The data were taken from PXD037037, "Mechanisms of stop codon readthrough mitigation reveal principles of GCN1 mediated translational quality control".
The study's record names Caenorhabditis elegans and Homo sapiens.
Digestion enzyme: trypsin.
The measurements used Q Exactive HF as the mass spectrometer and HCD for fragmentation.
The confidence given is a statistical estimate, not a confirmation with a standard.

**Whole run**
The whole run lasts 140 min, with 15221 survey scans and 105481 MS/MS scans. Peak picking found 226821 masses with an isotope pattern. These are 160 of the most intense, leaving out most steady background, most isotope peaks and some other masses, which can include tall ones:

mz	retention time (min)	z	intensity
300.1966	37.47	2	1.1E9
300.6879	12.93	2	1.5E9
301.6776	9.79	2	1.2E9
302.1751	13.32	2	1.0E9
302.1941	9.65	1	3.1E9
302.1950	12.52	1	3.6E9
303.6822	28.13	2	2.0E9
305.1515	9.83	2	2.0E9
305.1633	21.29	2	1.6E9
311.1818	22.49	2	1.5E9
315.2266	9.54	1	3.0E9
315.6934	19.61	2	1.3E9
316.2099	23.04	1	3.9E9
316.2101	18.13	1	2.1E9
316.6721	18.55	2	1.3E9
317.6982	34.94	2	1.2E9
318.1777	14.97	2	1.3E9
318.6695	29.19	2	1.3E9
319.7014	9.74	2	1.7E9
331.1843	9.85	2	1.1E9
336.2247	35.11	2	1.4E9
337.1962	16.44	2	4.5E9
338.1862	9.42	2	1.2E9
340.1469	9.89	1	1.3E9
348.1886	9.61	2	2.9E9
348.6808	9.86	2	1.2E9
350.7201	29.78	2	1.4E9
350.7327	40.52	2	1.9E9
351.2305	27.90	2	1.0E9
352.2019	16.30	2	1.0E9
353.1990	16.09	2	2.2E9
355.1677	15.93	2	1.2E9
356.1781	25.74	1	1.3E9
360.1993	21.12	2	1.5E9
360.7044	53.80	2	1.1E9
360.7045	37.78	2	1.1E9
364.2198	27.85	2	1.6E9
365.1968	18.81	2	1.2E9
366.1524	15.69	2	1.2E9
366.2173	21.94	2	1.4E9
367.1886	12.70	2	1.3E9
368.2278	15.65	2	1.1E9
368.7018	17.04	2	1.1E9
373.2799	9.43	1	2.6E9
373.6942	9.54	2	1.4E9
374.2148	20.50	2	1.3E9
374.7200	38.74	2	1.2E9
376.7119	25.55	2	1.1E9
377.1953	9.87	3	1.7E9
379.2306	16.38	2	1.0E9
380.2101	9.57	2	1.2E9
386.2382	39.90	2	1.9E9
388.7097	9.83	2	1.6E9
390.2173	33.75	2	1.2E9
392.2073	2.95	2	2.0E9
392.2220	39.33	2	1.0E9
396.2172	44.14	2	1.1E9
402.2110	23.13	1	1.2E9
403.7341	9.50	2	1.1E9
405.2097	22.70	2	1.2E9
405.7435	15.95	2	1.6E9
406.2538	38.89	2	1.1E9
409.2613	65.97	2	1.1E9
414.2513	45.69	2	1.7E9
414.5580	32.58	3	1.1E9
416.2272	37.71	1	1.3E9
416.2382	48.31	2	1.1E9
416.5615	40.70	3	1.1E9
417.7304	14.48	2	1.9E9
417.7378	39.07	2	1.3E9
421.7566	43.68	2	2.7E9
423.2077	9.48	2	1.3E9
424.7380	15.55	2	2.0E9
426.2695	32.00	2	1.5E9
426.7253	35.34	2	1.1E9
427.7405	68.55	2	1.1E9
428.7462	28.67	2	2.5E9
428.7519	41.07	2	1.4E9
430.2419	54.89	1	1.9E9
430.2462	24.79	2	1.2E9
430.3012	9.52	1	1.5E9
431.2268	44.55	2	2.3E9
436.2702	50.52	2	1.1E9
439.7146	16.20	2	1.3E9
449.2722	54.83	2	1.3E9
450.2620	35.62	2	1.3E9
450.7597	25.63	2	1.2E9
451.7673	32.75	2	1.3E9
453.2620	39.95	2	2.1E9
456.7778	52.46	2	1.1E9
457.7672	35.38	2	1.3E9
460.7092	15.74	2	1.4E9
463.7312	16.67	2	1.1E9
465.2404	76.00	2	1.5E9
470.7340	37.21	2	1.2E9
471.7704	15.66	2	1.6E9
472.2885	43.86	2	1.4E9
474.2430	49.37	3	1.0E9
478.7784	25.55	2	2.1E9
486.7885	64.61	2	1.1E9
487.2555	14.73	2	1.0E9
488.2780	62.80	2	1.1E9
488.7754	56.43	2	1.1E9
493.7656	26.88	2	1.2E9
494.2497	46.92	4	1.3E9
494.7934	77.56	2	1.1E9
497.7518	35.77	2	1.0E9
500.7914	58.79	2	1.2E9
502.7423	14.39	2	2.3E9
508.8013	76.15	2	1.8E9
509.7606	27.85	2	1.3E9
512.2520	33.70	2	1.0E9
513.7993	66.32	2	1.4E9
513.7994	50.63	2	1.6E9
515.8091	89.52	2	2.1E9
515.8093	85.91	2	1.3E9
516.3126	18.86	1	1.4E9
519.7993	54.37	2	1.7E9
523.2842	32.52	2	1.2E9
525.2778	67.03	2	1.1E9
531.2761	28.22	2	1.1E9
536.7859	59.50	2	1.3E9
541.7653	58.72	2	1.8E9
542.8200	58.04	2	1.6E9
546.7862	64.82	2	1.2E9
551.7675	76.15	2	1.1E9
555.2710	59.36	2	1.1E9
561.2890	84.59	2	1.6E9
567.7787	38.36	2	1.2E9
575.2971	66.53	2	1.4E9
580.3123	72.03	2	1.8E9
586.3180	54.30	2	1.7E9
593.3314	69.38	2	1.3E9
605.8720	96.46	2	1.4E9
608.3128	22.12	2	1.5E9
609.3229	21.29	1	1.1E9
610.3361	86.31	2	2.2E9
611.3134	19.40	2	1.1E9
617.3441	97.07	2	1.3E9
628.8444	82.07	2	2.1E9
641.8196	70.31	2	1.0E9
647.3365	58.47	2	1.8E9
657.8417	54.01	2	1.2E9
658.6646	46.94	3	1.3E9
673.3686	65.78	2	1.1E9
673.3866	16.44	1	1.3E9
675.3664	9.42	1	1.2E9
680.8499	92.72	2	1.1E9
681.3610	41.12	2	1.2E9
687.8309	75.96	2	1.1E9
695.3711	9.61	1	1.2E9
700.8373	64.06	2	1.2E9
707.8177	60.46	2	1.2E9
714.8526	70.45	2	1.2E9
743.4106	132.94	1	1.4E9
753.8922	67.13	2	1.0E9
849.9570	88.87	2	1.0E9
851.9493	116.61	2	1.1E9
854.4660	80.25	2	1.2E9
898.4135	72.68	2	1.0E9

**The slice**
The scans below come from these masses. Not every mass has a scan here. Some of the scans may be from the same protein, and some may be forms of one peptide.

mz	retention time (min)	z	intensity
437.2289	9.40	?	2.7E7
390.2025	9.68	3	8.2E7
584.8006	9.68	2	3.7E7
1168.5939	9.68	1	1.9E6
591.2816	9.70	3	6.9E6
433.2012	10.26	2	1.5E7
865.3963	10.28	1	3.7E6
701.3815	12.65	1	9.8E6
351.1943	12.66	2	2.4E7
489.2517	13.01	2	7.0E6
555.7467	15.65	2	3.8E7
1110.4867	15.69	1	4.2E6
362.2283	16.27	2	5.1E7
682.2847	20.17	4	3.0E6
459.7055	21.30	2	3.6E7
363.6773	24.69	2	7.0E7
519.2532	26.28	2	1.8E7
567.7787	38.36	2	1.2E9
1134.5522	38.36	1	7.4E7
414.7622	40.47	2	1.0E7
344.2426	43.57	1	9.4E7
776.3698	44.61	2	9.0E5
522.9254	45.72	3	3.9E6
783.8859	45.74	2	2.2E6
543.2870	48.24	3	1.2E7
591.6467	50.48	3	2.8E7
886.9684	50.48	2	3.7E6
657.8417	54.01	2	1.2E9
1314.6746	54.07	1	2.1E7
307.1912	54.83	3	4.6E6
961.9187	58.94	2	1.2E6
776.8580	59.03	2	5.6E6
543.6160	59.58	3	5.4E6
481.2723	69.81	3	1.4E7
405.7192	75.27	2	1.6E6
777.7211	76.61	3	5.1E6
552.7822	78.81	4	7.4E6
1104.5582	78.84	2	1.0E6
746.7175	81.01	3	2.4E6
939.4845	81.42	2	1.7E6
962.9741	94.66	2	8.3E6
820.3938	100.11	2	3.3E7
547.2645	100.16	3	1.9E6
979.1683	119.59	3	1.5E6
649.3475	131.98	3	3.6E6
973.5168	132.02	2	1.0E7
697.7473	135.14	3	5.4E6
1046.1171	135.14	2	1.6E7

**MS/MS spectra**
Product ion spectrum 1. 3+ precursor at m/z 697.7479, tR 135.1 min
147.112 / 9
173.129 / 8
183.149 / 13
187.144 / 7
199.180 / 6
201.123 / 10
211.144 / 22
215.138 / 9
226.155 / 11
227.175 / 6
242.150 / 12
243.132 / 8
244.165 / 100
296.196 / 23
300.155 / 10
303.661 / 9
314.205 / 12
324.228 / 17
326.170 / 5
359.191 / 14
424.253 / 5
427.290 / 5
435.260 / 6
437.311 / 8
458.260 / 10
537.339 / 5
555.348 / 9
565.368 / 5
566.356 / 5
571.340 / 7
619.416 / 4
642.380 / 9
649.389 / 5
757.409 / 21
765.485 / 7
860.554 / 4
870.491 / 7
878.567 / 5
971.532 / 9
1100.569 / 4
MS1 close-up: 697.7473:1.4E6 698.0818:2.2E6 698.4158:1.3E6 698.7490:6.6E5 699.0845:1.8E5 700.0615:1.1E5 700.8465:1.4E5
Possible identities:
- LSILQPLILETLDALVDPK | 0.99
Peaks accounted for:
147.11,y1
244.17,y2
359.19,y3
458.26,y4
571.34,y5
642.38,y6
757.41,y7
870.49,y8
971.53,y9
201.12,b2
314.21,b3
427.29,b4
555.35,b5
765.49,b7
878.57,b8
226.16,y2-H2O
296.20,b3-H2O
537.34,b5-H2O
860.55,b8-H2O
173.13,a2
183.15,PL-CO internal
187.14,TL-CO internal
199.18,IL-CO internal
211.14,PL internal
215.14,TL internal
227.18,IL internal
242.15,LQ internal
243.13,LE internal
300.16,LDA internal
324.23,PLI internal
437.31,PLIL internal
566.36,PLILE internal

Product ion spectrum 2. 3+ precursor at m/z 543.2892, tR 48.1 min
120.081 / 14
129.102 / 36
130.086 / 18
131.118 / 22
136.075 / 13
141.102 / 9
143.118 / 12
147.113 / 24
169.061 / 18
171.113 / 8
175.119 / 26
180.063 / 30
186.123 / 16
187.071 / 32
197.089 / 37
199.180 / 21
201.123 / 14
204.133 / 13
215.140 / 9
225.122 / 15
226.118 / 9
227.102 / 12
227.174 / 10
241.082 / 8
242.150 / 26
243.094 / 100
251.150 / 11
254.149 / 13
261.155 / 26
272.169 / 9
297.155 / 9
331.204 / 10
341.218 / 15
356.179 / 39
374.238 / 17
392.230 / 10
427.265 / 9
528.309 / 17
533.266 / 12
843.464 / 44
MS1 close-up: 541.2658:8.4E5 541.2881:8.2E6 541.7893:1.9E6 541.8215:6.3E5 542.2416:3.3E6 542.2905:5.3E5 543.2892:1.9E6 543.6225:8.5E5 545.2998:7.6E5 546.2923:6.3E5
Possible identities:
- GAK[Carbamidomethyl]LTPEEEEILNK | 0.35
Peaks accounted for:
147.11,y1
261.16,y2
374.24,y3
427.27,b4
528.31,b5
129.10,y1-H2O
130.09,y1-NH3
297.16,b3-NH3

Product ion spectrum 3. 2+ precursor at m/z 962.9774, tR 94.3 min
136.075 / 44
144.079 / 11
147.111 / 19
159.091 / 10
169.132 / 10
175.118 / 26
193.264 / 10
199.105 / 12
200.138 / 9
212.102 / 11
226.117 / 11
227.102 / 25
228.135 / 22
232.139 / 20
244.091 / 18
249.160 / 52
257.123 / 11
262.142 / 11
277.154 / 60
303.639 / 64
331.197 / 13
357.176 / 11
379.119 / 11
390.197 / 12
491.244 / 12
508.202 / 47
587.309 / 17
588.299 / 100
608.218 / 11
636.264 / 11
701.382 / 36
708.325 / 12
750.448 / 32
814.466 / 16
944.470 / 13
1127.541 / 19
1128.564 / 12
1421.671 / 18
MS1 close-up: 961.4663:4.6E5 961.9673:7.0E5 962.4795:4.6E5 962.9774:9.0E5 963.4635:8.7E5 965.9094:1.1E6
Possible identities:
- YLVQDTDEFILPTGAN[Deamidated]K | 0.98
Peaks accounted for:
147.11,y1
262.14,y2
390.20,y4
491.24,y5
588.30,y6
701.38,y7
814.47,y8
1421.67,y13
277.15,b2
249.16,a2
199.11,PT internal
200.14,VQ-CO internal
228.14,VQ internal
244.09,QD internal
136.08,Imm-Y

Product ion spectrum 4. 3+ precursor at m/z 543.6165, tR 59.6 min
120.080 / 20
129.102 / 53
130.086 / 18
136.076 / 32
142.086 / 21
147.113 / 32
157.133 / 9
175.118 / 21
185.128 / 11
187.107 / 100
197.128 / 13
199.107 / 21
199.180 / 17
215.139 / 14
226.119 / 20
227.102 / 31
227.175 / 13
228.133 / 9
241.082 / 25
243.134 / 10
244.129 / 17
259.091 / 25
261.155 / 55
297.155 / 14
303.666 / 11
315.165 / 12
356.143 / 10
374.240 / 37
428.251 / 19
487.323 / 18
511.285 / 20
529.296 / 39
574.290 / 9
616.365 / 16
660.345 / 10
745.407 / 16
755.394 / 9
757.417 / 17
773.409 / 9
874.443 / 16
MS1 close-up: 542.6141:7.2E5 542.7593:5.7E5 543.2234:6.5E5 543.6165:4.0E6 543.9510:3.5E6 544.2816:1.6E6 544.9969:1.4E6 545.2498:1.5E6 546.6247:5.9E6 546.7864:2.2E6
Possible identities:
- GAK[Carboxymethyl]LTPEEEEILNK | 0.70
Peaks accounted for:
147.11,y1
261.16,y2
374.24,y3
487.32,y4
616.37,y5
745.41,y6
874.44,y7
315.17,b3
428.25,b4
529.30,b5
755.39,b7
129.10,y1-H2O
130.09,y1-NH3
244.13,y2-NH3
297.16,b3-H2O
511.29,b5-H2O
356.14,PEE internal

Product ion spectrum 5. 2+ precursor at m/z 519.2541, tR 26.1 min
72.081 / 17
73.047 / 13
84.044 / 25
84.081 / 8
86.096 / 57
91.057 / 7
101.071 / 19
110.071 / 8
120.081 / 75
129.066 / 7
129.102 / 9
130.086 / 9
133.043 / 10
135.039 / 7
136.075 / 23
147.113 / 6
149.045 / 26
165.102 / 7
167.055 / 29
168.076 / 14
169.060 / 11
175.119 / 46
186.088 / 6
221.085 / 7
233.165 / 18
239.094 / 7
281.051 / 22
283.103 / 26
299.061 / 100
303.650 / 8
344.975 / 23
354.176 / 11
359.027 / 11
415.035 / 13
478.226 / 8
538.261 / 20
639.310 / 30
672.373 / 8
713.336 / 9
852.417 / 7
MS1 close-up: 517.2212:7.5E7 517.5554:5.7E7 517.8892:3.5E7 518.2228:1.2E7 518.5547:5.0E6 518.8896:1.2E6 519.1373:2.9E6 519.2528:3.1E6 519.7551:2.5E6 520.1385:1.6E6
Possible identities:
- QGNVTSFER | 0.99
Peaks accounted for:
175.12,y1
538.26,y4
639.31,y5
852.42,y7
186.09,b2
168.08,b2-H2O
169.06,b2-NH3
283.10,b3-NH3
101.07,a1
72.08,Imm-V
84.04,Imm-E-H2O
120.08,Imm-F

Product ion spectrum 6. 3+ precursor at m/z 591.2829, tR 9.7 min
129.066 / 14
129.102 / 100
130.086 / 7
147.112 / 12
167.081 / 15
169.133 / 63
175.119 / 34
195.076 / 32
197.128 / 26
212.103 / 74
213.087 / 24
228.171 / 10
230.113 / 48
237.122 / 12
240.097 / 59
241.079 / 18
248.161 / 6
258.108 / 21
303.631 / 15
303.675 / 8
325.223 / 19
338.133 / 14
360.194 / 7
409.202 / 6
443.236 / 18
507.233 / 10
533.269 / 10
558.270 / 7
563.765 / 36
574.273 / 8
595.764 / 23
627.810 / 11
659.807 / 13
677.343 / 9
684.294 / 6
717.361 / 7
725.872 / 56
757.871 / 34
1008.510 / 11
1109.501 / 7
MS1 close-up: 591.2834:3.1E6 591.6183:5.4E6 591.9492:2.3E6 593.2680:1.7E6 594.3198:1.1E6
Possible identities:
- QEPVKPEEGRDM[Oxidation]ANR | 0.90
Peaks accounted for:
175.12,y1
360.19,y3
507.23,y4
595.76,y10²⁺
659.81,y11²⁺
757.87,y13²⁺
258.11,b2
443.24,y4-CH4SO
563.77,y10-CH4SO²⁺
627.81,y11-CH4SO²⁺
725.87,y13-CH4SO²⁺
240.10,b2-H2O
241.08,b2-NH3
338.13,b3-NH3
230.11,a2
325.22,PVK internal
684.29,PEEGRD internal

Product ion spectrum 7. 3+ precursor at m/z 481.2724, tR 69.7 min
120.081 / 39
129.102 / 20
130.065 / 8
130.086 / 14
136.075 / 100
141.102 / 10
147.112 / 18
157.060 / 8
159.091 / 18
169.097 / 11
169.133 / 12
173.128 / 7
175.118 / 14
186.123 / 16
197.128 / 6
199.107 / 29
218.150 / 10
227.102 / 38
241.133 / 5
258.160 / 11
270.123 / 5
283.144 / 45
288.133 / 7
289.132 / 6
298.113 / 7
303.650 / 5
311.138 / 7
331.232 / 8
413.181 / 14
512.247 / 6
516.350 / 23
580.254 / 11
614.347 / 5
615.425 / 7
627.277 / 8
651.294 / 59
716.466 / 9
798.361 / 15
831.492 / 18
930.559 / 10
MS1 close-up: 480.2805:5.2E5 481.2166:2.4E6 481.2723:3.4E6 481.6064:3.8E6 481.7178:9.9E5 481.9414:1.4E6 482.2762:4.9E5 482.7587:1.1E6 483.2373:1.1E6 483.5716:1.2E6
Possible identities:
- VPEWVDTVK[Carbamidomethyl]LAK | 0.90
Peaks accounted for:
147.11,y1
218.15,y2
331.23,y3
516.35,y4
716.47,y6
831.49,y7
930.56,y8
197.13,b2
512.25,b4
129.10,y1-H2O
130.09,y1-NH3
169.13,a2
413.18,PEW internal
627.28,PEWVD internal
159.09,Imm-W

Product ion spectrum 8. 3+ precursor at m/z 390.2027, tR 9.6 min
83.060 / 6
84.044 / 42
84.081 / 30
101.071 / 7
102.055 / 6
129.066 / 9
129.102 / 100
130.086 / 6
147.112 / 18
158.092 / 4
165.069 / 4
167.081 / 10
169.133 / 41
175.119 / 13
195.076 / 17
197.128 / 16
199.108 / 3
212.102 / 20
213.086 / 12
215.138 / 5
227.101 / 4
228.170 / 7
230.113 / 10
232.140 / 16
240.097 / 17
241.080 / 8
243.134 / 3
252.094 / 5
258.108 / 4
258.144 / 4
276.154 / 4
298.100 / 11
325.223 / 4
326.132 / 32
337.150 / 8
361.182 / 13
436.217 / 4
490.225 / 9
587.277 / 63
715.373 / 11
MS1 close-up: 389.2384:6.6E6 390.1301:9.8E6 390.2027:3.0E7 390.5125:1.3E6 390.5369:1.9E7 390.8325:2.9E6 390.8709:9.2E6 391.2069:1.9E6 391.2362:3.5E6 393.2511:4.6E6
Possible identities:
- QEPVKPEEGR | 0.99
Peaks accounted for:
175.12,y1
232.14,y2
361.18,y3
490.23,y4
587.28,y5
715.37,y6
258.11,b2
158.09,y1-NH3
240.10,b2-H2O
241.08,b2-NH3
337.15,b3-H2O
436.22,b4-H2O
101.07,a1
230.11,a2
325.22,PVK internal
84.04,Imm-E-H2O
84.08,Imm-K-NH3
102.06,Imm-E

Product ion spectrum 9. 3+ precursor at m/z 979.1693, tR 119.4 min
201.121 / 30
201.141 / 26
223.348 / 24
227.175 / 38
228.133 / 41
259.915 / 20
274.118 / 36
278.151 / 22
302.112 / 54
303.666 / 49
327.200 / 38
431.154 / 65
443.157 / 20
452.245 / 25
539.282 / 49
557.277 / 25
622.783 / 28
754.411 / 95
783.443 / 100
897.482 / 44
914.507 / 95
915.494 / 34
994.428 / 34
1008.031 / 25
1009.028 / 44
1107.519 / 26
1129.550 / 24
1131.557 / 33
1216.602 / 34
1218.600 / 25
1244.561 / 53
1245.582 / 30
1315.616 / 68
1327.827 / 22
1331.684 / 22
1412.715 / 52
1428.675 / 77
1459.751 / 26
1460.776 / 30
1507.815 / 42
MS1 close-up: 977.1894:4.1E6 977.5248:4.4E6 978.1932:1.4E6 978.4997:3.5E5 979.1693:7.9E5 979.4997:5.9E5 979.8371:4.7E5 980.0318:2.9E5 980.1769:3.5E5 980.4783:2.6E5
Possible identities:
- C[Carbamidomethyl]ITELEQ[Ammonia-loss]HLHAIPPTLAMNPQAQALR | 0.35
Peaks accounted for:
783.44,y7
897.48,y8
1507.82,y14
754.41,y14²⁺
1331.68,y24²⁺
274.12,b2
994.43,b8
1107.52,b9
1244.56,b10
622.78,b10²⁺
1315.62,b11
1428.68,b12
1216.60,b22-NH3²⁺

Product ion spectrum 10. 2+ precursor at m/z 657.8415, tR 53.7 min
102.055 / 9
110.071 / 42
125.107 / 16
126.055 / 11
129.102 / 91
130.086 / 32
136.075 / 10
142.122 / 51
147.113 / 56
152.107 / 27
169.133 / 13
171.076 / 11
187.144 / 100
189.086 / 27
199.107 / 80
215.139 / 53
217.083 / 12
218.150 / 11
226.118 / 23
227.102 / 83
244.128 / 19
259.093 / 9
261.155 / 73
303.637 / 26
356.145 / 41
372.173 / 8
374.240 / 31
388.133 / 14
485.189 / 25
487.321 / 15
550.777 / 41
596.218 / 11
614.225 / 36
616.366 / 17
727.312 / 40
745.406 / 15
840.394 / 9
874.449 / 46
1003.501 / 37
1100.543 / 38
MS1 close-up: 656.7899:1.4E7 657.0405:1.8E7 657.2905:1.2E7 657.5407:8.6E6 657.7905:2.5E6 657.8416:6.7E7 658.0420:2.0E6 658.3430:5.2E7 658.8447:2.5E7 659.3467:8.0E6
Possible identities:
- LTPEEEEILNK | 0.99
Peaks accounted for:
147.11,y1
261.16,y2
374.24,y3
487.32,y4
616.37,y5
745.41,y6
874.45,y7
1003.50,y8
1100.54,y9
550.78,y9²⁺
215.14,b2
129.10,y1-H2O
130.09,y1-NH3
244.13,y2-NH3
187.14,a2
199.11,TP internal
227.10,PE internal
259.09,EE internal
356.15,PEE internal
372.17,EEI internal
388.13,EEE internal
485.19,PEEE internal
614.23,PEEEE internal
727.31,PEEEEI internal
102.06,Imm-E

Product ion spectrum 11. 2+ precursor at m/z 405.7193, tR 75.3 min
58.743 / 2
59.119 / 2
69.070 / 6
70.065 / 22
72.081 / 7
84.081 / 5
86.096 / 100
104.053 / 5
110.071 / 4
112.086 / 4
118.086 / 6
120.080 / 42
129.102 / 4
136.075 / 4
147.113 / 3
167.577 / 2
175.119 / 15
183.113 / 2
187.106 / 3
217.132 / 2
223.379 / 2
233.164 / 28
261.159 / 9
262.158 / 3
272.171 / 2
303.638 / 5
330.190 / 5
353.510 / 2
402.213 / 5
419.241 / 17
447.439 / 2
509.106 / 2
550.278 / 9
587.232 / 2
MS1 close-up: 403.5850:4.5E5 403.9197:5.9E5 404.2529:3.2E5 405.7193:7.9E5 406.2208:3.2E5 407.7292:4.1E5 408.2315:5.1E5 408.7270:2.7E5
Possible identities: unassigned

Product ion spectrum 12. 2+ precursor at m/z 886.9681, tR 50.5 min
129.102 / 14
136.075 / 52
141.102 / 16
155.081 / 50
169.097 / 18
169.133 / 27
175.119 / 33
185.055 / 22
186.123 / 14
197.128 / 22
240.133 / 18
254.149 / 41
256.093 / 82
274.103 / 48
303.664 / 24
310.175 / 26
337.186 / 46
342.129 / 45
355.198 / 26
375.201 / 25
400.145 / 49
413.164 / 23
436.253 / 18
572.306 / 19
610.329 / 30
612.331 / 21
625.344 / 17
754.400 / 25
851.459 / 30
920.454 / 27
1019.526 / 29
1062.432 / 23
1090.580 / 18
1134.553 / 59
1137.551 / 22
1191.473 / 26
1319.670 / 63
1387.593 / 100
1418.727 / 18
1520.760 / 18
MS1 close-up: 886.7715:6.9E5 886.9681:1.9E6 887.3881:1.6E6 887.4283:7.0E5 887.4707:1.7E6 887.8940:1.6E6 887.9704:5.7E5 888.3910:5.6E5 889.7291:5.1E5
Possible identities:
- PGVTVK[Carbamidomethyl]DVNQQEFVR | 0.90
Peaks accounted for:
175.12,y1
920.45,y7
1019.53,y8
1134.55,y9
1319.67,y10
1418.73,y11
155.08,b2
254.15,b3
355.20,b4
754.40,b7
337.19,b4-H2O
436.25,b5-H2O

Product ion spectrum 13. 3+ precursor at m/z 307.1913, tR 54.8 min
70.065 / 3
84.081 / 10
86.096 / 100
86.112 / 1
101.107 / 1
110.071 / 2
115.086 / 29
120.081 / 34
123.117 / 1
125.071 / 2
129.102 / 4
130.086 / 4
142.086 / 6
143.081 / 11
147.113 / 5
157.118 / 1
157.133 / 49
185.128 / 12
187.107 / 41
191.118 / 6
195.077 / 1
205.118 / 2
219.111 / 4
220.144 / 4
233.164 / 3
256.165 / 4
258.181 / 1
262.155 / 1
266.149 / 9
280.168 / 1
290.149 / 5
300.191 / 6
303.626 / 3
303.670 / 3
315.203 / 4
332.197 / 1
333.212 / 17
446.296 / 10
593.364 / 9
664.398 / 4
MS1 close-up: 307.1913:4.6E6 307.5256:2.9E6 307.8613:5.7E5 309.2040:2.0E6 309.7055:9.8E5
Possible identities:
- ALAAFLK[Carboxymethyl]K | 0.75
Peaks accounted for:
147.11,y1
333.21,y2
446.30,y3
593.36,y4
664.40,y5
185.13,b2
256.17,b3
129.10,y1-H2O
130.09,y1-NH3
315.20,y2-H2O
157.13,a2
115.09,AA-CO internal
143.08,AA internal
191.12,AF-CO internal
219.11,AF internal
290.15,AAF internal
300.19,LK[Carboxymethyl] internal
332.20,AFL internal
84.08,Imm-K-NH3
86.10,Imm-L/I
101.11,Imm-K
120.08,Imm-F

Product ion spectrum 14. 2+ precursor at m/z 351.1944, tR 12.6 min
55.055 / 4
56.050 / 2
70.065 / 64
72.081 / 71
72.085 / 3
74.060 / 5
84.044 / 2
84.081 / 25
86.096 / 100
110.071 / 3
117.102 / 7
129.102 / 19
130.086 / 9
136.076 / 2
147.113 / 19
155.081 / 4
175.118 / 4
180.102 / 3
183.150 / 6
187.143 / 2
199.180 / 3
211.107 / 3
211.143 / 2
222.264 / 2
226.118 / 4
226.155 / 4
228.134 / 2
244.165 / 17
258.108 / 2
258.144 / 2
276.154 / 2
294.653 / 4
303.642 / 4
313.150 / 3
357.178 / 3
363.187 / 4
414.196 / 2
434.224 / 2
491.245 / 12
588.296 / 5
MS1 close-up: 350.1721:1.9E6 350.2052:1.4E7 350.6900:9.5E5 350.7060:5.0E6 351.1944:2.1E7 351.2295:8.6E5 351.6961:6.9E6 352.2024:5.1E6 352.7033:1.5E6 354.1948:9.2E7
Possible identities:
- LPGASEK | 0.99
Peaks accounted for:
147.11,y1
276.15,y2
363.19,y3
434.22,y4
491.25,y5
588.30,y6
294.65,y6²⁺
211.14,b2
129.10,y1-H2O
130.09,y1-NH3
258.14,y2-H2O
183.15,a2
155.08,PG internal
226.12,PGA internal
313.15,PGAS internal
70.07,Imm-P
84.04,Imm-E-H2O
84.08,Imm-K-NH3
86.10,Imm-L/I

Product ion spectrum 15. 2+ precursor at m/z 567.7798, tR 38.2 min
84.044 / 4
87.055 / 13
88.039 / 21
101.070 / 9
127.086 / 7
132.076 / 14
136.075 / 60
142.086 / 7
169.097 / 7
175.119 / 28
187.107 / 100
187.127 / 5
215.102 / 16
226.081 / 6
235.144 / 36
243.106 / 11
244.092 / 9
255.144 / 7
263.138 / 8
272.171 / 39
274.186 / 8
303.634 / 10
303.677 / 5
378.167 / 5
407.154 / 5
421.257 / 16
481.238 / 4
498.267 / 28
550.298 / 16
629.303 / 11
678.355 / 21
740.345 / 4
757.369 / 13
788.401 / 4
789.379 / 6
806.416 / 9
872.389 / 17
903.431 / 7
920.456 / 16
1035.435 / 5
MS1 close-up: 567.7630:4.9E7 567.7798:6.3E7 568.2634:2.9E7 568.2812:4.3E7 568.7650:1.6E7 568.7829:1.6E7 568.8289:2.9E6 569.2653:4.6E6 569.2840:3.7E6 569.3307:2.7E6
Possible identities:
- DVNQQEFVR | 0.99
Peaks accounted for:
175.12,y1
274.19,y2
421.26,y3
550.30,y4
678.36,y5
806.42,y6
920.46,y7
215.10,b2
788.40,y6-H2O
789.38,y6-NH3
903.43,y7-NH3
88.04,a1
187.11,a2
243.11,NQ internal
84.04,Imm-E-H2O
87.06,Imm-N
101.07,Imm-Q

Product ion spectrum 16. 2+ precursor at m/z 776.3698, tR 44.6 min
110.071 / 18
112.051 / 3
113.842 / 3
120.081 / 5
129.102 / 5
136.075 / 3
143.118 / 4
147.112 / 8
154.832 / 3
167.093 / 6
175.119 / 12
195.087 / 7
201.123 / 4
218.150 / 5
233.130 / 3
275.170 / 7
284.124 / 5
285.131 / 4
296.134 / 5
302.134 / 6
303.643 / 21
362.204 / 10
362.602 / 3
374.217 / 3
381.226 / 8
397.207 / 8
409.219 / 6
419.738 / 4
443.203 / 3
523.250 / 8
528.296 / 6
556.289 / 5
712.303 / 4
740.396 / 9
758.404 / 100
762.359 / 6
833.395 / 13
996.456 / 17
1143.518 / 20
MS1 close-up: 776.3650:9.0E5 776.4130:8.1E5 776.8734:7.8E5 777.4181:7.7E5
Possible identities:
- ITGHFYAC[Carbamidomethyl]Q[Deamidated]VAQR | 0.85
- ITGHFYAC[Carbamidomethyl]QVAQ[Deamidated]R | 0.10
The peaks do not settle the modification site.
Peaks accounted for, assuming the first:
175.12,y1
374.22,y3
762.36,y6
833.40,y7
996.46,y8
1143.52,y9
409.22,b4
556.29,b5
381.23,a4
528.30,a5
296.13,TGH internal
443.20,TGHF internal
110.07,Imm-H
120.08,Imm-F
136.08,Imm-Y

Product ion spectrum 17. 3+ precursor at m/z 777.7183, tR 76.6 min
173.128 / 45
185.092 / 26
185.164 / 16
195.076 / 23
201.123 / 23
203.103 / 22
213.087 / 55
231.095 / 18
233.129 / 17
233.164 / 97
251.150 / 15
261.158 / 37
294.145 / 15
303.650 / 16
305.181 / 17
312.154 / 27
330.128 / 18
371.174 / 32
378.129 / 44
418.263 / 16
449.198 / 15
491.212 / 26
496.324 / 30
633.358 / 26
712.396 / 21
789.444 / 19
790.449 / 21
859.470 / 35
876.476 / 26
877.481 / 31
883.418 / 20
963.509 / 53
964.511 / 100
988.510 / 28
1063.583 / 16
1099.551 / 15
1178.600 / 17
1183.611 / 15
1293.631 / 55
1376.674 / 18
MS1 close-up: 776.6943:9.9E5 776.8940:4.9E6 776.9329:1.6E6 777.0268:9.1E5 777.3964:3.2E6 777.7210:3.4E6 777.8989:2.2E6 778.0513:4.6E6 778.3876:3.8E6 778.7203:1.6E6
Possible identities: none found

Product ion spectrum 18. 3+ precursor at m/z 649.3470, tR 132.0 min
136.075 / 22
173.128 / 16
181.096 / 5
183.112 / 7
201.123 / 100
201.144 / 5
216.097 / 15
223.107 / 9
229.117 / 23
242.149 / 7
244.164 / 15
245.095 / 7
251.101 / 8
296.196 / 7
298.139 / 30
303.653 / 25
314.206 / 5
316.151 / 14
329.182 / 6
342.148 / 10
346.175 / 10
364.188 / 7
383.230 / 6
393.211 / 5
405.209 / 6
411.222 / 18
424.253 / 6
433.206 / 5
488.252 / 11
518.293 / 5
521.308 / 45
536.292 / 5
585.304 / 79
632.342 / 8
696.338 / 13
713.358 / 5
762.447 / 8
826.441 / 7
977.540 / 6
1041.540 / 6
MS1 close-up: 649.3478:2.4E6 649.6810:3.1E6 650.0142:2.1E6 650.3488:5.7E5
Possible identities:
- DLSILSYLSQLQPPM[Oxidation]PK | 0.99
Peaks accounted for:
244.16,y2
488.25,y4
585.30,y5
713.36,y6
826.44,y7
1041.54,y9
229.12,b2
316.15,b3
424.25,y4-CH4SO
521.31,y5-CH4SO
696.34,y6-NH3
762.45,y7-CH4SO
405.21,y7-NH3²⁺
977.54,y9-CH4SO
298.14,b3-H2O
411.22,b4-H2O
201.12,a2
216.10,SQ internal
223.11,SY-CO internal
242.15,QL internal
245.10,PM[Oxidation] internal
251.10,SY internal
296.20,LSI-H2O internal
314.21,LSI internal
329.18,LSQ internal
342.15,PPM[Oxidation] internal
346.18,LSY-H2O internal
364.19,LSY internal
136.08,Imm-Y

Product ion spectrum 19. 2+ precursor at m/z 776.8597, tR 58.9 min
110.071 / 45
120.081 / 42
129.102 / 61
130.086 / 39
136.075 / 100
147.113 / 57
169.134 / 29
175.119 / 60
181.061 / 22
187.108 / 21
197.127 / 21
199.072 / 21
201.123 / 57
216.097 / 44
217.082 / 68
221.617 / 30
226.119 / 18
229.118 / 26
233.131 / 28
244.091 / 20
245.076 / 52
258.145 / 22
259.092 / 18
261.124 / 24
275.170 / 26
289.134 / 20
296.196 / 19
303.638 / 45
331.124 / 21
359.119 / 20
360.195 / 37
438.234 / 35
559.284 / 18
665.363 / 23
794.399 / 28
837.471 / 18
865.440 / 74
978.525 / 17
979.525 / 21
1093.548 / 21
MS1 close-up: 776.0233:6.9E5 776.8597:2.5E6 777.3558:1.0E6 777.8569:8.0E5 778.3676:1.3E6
Possible identities:
- DENTDIAENLYQK | 0.99
Peaks accounted for:
147.11,y1
275.17,y2
438.23,y3
665.36,y5
794.40,y6
865.44,y7
978.53,y8
1093.55,y9
245.08,b2
359.12,b3
129.10,y1-H2O
130.09,y1-NH3
258.15,y2-NH3
217.08,a2
331.12,a3
201.12,DI-CO internal
216.10,NT internal
229.12,DI internal
244.09,EN internal
136.08,Imm-Y
979.53,y8+i

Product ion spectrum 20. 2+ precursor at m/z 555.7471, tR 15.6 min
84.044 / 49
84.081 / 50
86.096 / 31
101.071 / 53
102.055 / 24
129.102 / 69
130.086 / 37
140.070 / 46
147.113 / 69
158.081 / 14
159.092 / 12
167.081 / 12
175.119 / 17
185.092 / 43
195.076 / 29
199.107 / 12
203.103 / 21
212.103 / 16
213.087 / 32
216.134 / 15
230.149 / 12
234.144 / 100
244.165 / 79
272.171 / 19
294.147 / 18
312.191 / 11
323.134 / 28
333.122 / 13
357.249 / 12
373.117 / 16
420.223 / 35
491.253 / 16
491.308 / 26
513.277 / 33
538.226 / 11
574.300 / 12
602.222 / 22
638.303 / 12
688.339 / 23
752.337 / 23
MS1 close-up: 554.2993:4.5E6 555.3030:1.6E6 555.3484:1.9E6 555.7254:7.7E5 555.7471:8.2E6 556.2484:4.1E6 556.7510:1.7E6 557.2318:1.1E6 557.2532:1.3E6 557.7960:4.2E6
Possible identities:
- ETQNM[Oxidation]AWSK | 0.99
Peaks accounted for:
147.11,y1
234.14,y2
420.22,y3
752.34,y6
129.10,y1-H2O
130.09,y1-NH3
216.13,y2-H2O
574.30,y5-CH4SO
688.34,y6-CH4SO
213.09,b2-H2O
602.22,b5-H2O
102.06,a1
203.10,a2
333.12,NM[Oxidation]A internal
84.04,Imm-E-H2O
84.08,Imm-K-NH3
101.07,Imm-Q
159.09,Imm-W

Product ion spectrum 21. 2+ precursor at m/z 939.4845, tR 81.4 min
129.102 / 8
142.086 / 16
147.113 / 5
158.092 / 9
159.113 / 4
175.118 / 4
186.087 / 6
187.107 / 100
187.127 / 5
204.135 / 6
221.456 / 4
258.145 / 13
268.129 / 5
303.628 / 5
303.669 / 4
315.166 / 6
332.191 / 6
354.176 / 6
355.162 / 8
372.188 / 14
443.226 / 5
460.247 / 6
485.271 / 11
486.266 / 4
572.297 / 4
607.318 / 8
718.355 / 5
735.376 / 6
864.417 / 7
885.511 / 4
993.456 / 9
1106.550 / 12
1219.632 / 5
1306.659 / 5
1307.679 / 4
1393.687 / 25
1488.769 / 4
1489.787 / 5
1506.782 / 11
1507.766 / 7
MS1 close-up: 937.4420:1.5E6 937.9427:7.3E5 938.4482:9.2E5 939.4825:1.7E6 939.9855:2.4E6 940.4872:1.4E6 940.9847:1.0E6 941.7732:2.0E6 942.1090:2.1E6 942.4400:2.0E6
Possible identities:
- NAK[Carboxymethyl]ISSLLEEQFQQGK | 0.75
Peaks accounted for:
147.11,y1
204.14,y2
332.19,y3
460.25,y4
607.32,y5
735.38,y6
864.42,y7
993.46,y8
1106.55,y9
1219.63,y10
1306.66,y11
1393.69,y12
1506.78,y13
186.09,b2
372.19,b3
485.27,b4
572.30,b5
885.51,b8
129.10,y1-H2O
187.11,y2-NH3
315.17,y3-NH3
443.23,y4-NH3
718.36,y6-NH3
1488.77,y13-H2O
354.18,b3-H2O
355.16,b3-NH3
158.09,a2
258.15,AK[Carboxymethyl] internal

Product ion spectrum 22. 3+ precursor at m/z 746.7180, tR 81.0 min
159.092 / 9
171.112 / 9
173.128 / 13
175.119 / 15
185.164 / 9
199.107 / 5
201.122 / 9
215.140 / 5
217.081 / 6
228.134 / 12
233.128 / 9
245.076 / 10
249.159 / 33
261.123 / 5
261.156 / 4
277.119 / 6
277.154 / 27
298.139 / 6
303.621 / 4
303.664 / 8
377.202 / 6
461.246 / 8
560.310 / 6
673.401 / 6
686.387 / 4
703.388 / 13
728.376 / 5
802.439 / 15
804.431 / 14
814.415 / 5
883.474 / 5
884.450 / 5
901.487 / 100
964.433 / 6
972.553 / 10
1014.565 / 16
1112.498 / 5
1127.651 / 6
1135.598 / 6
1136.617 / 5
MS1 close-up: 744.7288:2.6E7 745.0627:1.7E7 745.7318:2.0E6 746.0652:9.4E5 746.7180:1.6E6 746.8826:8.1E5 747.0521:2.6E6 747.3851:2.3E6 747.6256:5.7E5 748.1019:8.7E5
Possible identities:
- YLVQDTDEFILPTGANK[Carbamidomethyl]TR | 0.35
Peaks accounted for:
175.12,y1
703.39,y6
804.43,y7
901.49,y8
1014.57,y9
1127.65,y10
277.15,b2
964.43,b8
883.47,y8-H2O
884.45,y8-NH3
249.16,a2
171.11,PT-CO internal
199.11,PT internal
217.08,DT internal
228.13,VQ internal
245.08,DE internal
277.12,EF internal

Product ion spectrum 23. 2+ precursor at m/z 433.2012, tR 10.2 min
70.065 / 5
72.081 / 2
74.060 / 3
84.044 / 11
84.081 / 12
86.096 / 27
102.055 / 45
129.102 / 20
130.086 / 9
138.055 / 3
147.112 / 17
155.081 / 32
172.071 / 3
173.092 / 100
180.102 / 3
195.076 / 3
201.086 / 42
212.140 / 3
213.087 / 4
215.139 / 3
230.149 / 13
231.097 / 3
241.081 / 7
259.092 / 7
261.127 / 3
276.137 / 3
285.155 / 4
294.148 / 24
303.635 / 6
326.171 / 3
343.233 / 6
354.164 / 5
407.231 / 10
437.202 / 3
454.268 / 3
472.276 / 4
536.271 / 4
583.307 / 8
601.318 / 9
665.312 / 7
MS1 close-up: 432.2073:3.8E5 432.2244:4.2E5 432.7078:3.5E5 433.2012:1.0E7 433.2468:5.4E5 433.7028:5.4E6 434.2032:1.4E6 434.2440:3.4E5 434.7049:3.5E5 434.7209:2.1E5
Possible identities:
- AEEEIM[Oxidation]K | 0.99
Peaks accounted for:
147.11,y1
294.15,y2
407.23,y3
536.27,y4
665.31,y5
201.09,b2
129.10,y1-H2O
130.09,y1-NH3
230.15,y2-CH4SO
276.14,y2-H2O
343.23,y3-CH4SO
472.28,y4-CH4SO
601.32,y5-CH4SO
173.09,a2
231.10,EE-CO internal
241.08,EE-H2O internal
259.09,EE internal
261.13,IM[Oxidation] internal
84.04,Imm-E-H2O
84.08,Imm-K-NH3
86.10,Imm-L/I
102.06,Imm-E

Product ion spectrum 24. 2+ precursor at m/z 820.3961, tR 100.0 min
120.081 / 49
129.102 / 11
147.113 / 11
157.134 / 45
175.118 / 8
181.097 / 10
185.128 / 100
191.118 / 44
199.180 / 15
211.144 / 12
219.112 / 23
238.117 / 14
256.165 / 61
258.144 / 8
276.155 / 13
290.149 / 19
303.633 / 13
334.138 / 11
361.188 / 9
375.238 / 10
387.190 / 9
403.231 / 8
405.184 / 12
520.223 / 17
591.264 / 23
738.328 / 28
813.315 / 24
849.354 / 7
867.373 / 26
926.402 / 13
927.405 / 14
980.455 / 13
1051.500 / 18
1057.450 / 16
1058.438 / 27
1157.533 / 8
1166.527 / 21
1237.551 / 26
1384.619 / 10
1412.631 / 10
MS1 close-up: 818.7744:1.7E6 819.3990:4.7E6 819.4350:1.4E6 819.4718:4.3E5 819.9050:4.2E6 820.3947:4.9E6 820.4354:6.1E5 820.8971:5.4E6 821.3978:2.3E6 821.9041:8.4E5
Possible identities:
- LAAFADALEFADEEK | 0.99
Peaks accounted for:
147.11,y1
276.16,y2
520.22,y4
591.26,y5
738.33,y6
867.37,y7
980.46,y8
1051.50,y9
1166.53,y10
1237.55,y11
1384.62,y12
185.13,b2
256.17,b3
403.23,b4
129.10,y1-H2O
258.14,y2-H2O
387.19,y3-H2O
849.35,y7-H2O
157.13,a2
375.24,a4
191.12,AF-CO internal
219.11,AF internal
290.15,AAF internal
334.14,FAD internal
361.19,AAFA internal
120.08,Imm-F

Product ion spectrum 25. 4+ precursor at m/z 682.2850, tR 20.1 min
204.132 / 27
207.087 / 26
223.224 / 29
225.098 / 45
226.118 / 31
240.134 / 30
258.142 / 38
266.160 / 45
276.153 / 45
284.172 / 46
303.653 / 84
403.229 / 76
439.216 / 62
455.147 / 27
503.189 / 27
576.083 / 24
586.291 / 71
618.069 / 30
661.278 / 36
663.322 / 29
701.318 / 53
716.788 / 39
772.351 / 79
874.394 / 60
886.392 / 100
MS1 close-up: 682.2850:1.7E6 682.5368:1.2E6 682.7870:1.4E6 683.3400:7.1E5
Possible identities:
- HSDDNGQNHLEGQM[Oxidation]NFNADSSQHK | 0.90
Peaks accounted for:
284.17,y2
586.29,y5
701.32,y6
772.35,y7
886.39,y8
225.10,b2
455.15,b4
503.19,b9²⁺
716.79,b13²⁺
266.16,y2-H2O
207.09,b2-H2O

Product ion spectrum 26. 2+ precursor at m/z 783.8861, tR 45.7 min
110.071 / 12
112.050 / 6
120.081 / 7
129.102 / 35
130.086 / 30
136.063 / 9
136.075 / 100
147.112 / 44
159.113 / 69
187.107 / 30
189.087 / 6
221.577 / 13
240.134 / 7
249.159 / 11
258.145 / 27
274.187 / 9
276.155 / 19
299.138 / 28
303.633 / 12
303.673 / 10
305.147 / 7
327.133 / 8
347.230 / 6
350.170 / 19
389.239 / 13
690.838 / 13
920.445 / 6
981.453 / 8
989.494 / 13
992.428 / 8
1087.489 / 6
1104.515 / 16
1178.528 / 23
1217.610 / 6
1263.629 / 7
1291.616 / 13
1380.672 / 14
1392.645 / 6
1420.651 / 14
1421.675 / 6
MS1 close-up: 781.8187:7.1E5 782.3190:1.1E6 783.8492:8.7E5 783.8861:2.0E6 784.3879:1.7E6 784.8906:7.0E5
Possible identities:
- SVYIDARDEELEK | 0.99
Peaks accounted for:
147.11,y1
276.16,y2
389.24,y3
989.49,y8
1104.52,y9
1380.67,y11
690.84,y11²⁺
187.11,b2
350.17,b3
920.45,b8
1178.53,b10
1291.62,b11
1420.65,b12
129.10,y1-H2O
130.09,y1-NH3
258.15,y2-H2O
1087.49,y9-NH3
159.11,a2
136.08,Imm-Y

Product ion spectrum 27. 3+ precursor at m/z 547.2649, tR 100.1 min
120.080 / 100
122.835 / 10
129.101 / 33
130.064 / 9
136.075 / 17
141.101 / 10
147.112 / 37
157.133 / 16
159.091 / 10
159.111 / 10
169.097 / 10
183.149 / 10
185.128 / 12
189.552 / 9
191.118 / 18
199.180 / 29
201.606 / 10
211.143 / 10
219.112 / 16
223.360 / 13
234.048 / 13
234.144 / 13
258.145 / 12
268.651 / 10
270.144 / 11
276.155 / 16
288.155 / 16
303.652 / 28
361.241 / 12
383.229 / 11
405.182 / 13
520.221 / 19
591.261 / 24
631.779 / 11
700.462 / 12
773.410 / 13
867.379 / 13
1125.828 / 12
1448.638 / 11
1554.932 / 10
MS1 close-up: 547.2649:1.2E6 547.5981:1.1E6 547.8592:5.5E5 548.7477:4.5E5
Same neutral mass as scan 24, at another charge and at about the same time. Recurring here: scan 24's b2, y1, y2, y4, y5 and y7.
Possible identities:
- LAAFADALEFADEEK | 0.90
Peaks accounted for:
147.11,y1
276.16,y2
520.22,y4
591.26,y5
867.38,y7
185.13,b2
773.41,b8
129.10,y1-H2O
258.15,y2-H2O
157.13,a2
120.08,Imm-F

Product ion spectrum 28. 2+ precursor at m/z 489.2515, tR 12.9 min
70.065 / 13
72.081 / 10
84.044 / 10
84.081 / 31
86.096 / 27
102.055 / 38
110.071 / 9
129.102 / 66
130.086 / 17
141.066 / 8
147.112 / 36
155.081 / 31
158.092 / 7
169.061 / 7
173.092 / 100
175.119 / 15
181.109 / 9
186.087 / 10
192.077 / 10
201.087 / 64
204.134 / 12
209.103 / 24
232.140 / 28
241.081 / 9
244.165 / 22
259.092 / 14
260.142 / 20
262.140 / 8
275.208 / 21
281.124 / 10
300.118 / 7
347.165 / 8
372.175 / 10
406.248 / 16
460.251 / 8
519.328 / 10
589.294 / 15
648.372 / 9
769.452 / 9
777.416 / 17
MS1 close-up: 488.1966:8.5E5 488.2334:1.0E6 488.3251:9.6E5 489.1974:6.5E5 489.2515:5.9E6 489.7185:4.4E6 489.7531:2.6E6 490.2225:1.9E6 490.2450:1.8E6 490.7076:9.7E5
Against scan 23, this peptide measures about 112.10 Da heavier. Recurring here: that scan's b2 and y1. Moved by the same mass: that scan's y2 to 406.25 (y3 here), y3 to 519.33 (y4 here), y4 to 648.37 (y5 here), y5 to 777.42 (y6 here).
Possible identities:
- AEEEIMKK | 0.99
Peaks accounted for:
147.11,y1
275.21,y2
406.25,y3
519.33,y4
648.37,y5
777.42,y6
201.09,b2
129.10,y1-H2O
130.09,y1-NH3
173.09,a2
372.18,EEI internal
84.04,Imm-E-H2O
84.08,Imm-K-NH3
86.10,Imm-L/I
102.06,Imm-E

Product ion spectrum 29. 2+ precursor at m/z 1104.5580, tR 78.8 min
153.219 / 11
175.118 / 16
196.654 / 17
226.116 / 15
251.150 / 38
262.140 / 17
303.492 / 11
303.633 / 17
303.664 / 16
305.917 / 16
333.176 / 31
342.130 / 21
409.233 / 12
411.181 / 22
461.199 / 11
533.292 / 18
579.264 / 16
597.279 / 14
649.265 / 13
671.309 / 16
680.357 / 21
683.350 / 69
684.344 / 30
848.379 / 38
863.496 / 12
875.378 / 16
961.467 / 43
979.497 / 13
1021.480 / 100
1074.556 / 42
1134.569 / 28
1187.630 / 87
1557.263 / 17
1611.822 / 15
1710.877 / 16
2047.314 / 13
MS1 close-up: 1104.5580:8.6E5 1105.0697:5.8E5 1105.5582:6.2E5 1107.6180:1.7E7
Possible identities:
- IHC[Carbamidomethyl]SVHNIIIPEDFSIADK | 0.99
Peaks accounted for:
262.14,y2
333.18,y3
533.29,y5
680.36,y6
1021.48,y9
1134.57,y10
1611.82,y14
979.50,y17²⁺
251.15,b2
411.18,b3
597.28,b5
848.38,b7
961.47,b8
1074.56,b9
1187.63,b10
579.26,b5-H2O
342.13,PED internal

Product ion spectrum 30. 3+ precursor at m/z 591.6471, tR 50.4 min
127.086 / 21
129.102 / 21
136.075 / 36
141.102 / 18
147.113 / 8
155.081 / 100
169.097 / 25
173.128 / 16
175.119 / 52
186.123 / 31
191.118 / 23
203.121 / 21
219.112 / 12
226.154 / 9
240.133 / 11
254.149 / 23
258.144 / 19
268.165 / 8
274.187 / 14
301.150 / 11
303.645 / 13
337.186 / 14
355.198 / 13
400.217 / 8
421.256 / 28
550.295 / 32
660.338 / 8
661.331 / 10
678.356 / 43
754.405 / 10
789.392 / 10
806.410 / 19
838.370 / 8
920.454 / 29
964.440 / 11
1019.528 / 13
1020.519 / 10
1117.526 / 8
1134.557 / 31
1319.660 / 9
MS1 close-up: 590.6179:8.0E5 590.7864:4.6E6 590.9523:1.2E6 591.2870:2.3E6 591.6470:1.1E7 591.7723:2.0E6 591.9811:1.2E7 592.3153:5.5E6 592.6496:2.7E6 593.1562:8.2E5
The same neutral mass as scan 12, at another charge and at about the same time. Recurring here: that scan's b3, b4, b7, y1, y7, y8, y9 and y10.
Possible identities:
- PGVTVK[Carbamidomethyl]DVNQQEFVR | 0.90
Peaks accounted for:
175.12,y1
274.19,y2
421.26,y3
550.30,y4
678.36,y5
806.41,y6
920.45,y7
1019.53,y8
1134.56,y9
1319.66,y10
660.34,y10²⁺
155.08,b2
254.15,b3
355.20,b4
754.41,b7
661.33,y5-NH3
789.39,y6-NH3
1117.53,y9-NH3
337.19,b4-H2O
127.09,a2
226.15,a3
240.13,GVT-H2O internal
258.14,GVT internal
301.15,K[Carbamidomethyl]D internal
400.22,VK[Carbamidomethyl]D internal

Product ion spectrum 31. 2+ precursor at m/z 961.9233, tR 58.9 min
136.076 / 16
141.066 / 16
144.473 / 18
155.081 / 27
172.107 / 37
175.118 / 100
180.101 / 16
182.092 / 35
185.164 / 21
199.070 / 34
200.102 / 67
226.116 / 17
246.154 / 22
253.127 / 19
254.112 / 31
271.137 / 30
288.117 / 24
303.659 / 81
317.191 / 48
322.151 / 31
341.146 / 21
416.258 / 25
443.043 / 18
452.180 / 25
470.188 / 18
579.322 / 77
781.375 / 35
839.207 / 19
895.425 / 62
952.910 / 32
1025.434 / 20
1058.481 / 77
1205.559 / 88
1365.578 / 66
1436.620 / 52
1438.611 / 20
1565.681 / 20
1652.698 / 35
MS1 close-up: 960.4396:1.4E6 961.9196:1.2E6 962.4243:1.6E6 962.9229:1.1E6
Possible identities:
- QAASEAC[Carbamidomethyl]FYNSDYVAAR | 0.99
Peaks accounted for:
175.12,y1
246.15,y2
317.19,y3
416.26,y4
579.32,y5
781.38,y7
895.43,y8
1058.48,y9
1205.56,y10
1365.58,y11
1436.62,y12
1565.68,y13
1652.70,y14
200.10,b2
271.14,b3
182.09,b2-H2O
253.13,b3-H2O
254.11,b3-NH3
341.15,b4-NH3
470.19,b5-NH3
172.11,a2
952.91,precursor-H2O²⁺
288.12,ASE internal
136.08,Imm-Y

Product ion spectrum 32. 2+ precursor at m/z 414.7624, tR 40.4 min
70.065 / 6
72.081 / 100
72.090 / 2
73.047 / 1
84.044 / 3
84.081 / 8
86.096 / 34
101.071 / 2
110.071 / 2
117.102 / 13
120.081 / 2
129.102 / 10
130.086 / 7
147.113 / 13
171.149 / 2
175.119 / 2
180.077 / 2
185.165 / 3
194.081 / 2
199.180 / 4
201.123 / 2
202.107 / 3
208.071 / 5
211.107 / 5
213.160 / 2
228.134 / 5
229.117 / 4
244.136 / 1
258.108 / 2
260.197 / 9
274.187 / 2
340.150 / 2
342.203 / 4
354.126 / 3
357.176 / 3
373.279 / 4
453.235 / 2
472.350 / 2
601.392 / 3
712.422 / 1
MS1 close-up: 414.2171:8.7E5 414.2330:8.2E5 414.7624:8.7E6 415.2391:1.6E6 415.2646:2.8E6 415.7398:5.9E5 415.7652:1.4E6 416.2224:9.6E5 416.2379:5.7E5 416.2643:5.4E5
Possible identities:
- VQEVLLK | 0.80
Peaks accounted for:
147.11,y1
260.20,y2
373.28,y3
472.35,y4
601.39,y5
228.13,b2
357.18,b3
129.10,y1-H2O
130.09,y1-NH3
712.42,y6-NH3
211.11,b2-NH3
340.15,b3-NH3
185.17,VL-CO internal
201.12,EV-CO internal
213.16,VL internal
229.12,EV internal
258.11,QE internal
342.20,EVL internal
72.08,Imm-V
84.04,Imm-E-H2O
84.08,Imm-K-NH3
86.10,Imm-L/I
101.07,Imm-Q

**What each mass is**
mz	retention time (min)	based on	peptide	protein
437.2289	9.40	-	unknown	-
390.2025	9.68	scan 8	QEPVKPEEGR	RHOA
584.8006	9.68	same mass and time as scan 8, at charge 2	QEPVKPEEGR	RHOA
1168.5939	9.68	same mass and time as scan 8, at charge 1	QEPVKPEEGR	RHOA
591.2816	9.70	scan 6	QEPVKPEEGRDM[Oxidation]ANR	RHOA
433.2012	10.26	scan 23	AEEEIM[Oxidation]K	IGF2BP3
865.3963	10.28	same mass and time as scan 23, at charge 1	AEEEIM[Oxidation]K	IGF2BP3
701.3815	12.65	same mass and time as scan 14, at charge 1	LPGASEK	NOL9
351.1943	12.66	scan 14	LPGASEK	NOL9
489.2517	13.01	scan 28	AEEEIMKK	IGF2BP3
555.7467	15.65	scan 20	ETQNM[Oxidation]AWSK	TIMM23 (or a close relative)
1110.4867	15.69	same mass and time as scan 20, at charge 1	ETQNM[Oxidation]AWSK	TIMM23 (or a close relative)
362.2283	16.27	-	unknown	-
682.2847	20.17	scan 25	HSDDNGQNHLEGQM[Oxidation]NFNADSSQHK	C1GALT1
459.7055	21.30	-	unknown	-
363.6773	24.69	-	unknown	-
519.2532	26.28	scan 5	QGNVTSFER	MRS2
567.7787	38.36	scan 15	DVNQQEFVR	RPS19
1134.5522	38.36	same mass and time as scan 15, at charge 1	DVNQQEFVR	RPS19
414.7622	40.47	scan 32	VQEVLLK (uncertain)	HYOU1, if the peptide is right
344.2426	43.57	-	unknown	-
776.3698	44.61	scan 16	ITGHFYAC[Carbamidomethyl]Q[Deamidated]VAQR (site uncertain)	IGF2BP3
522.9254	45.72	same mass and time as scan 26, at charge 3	SVYIDARDEELEK	ZC3H15
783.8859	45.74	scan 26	SVYIDARDEELEK	ZC3H15
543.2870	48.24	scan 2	GAK[Carbamidomethyl]LTPEEEEILNK (only a guess)	RPS8, if the peptide is right
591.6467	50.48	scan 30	PGVTVK[Carbamidomethyl]DVNQQEFVR	RPS19
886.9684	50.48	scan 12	PGVTVK[Carbamidomethyl]DVNQQEFVR	RPS19
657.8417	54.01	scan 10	LTPEEEEILNK	RPS8
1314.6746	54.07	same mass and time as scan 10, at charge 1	LTPEEEEILNK	RPS8
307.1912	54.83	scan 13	ALAAFLK[Carboxymethyl]K (uncertain)	RPS19, if the peptide is right
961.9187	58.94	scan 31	QAASEAC[Carbamidomethyl]FYNSDYVAAR	CHPF
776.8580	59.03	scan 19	DENTDIAENLYQK	C1GALT1
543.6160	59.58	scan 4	GAK[Carboxymethyl]LTPEEEEILNK (uncertain)	RPS8, if the peptide is right
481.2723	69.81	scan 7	VPEWVDTVK[Carbamidomethyl]LAK	RPS19
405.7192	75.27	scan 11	unknown	-
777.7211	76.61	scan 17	unknown	-
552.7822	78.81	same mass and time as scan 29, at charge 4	IHC[Carbamidomethyl]SVHNIIIPEDFSIADK	DIMT1
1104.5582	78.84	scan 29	IHC[Carbamidomethyl]SVHNIIIPEDFSIADK	DIMT1
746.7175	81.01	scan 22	YLVQDTDEFILPTGANK[Carbamidomethyl]TR (only a guess)	TIMM23, if the peptide is right
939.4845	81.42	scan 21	NAK[Carboxymethyl]ISSLLEEQFQQGK (uncertain)	RPS8, if the peptide is right
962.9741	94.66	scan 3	YLVQDTDEFILPTGAN[Deamidated]K	TIMM23 (or a close relative)
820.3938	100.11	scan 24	LAAFADALEFADEEK	NOL9
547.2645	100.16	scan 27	LAAFADALEFADEEK	NOL9
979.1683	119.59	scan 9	C[Carbamidomethyl]ITELEQ[Ammonia-loss]HLHAIPPTLAMNPQAQALR (only a guess)	CNOT1, if the peptide is right
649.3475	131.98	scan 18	DLSILSYLSQLQPPM[Oxidation]PK	NOL9
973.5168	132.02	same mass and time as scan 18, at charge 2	DLSILSYLSQLQPPM[Oxidation]PK	NOL9
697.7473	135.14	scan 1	LSILQPLILETLDALVDPK	MRS2
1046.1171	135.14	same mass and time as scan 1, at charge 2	LSILQPLILETLDALVDPK	MRS2

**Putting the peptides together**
- Scans 1 and 5: 2 peptides of Magnesium transporter MRS2 homolog, mitochondrial (MRS2, Q9HD23, Homo sapiens). These scans cover residues 94-102 and 204-222 of its 443 residues.
- Scans 3 and 20: 2 peptides of Mitochondrial import inner membrane translocase subunit Tim23 (TIMM23, O14925, Homo sapiens). These scans cover residues 52-68 and 102-110 of its 209 residues. Each could also come from a close relative. Scan 22 may belong here too.
- Scans 6 and 8: 2 peptides of Transforming protein RhoA (RHOA, P61586, Homo sapiens). These scans cover residues 136-150 of its 193 residues.
- Scans 7, 12, 15 and 30: 3 peptides of Small ribosomal subunit protein eS19 (RPS19, P39019, Homo sapiens). These scans cover residues 2-16 and 30-41 of its 145 residues. Scan 13 may belong here too.
- Scans 14, 18, 24 and 27: 3 peptides of Polynucleotide 5'-hydroxyl-kinase NOL9 (NOL9, Q5SY16, Homo sapiens). These scans cover residues 471-485, 521-537 and 671-677 of its 702 residues.
- Scans 16, 23 and 28: 3 peptides of Insulin-like growth factor 2 mRNA-binding protein 3 (IGF2BP3, O00425, Homo sapiens). These scans cover residues 339-346 and 539-551 of its 579 residues.
- Scans 19 and 25: 2 peptides of Glycoprotein-N-acetylgalactosamine 3-beta-galactosyltransferase 1 (C1GALT1, Q9NS00, Homo sapiens). These scans cover residues 50-86 of its 363 residues.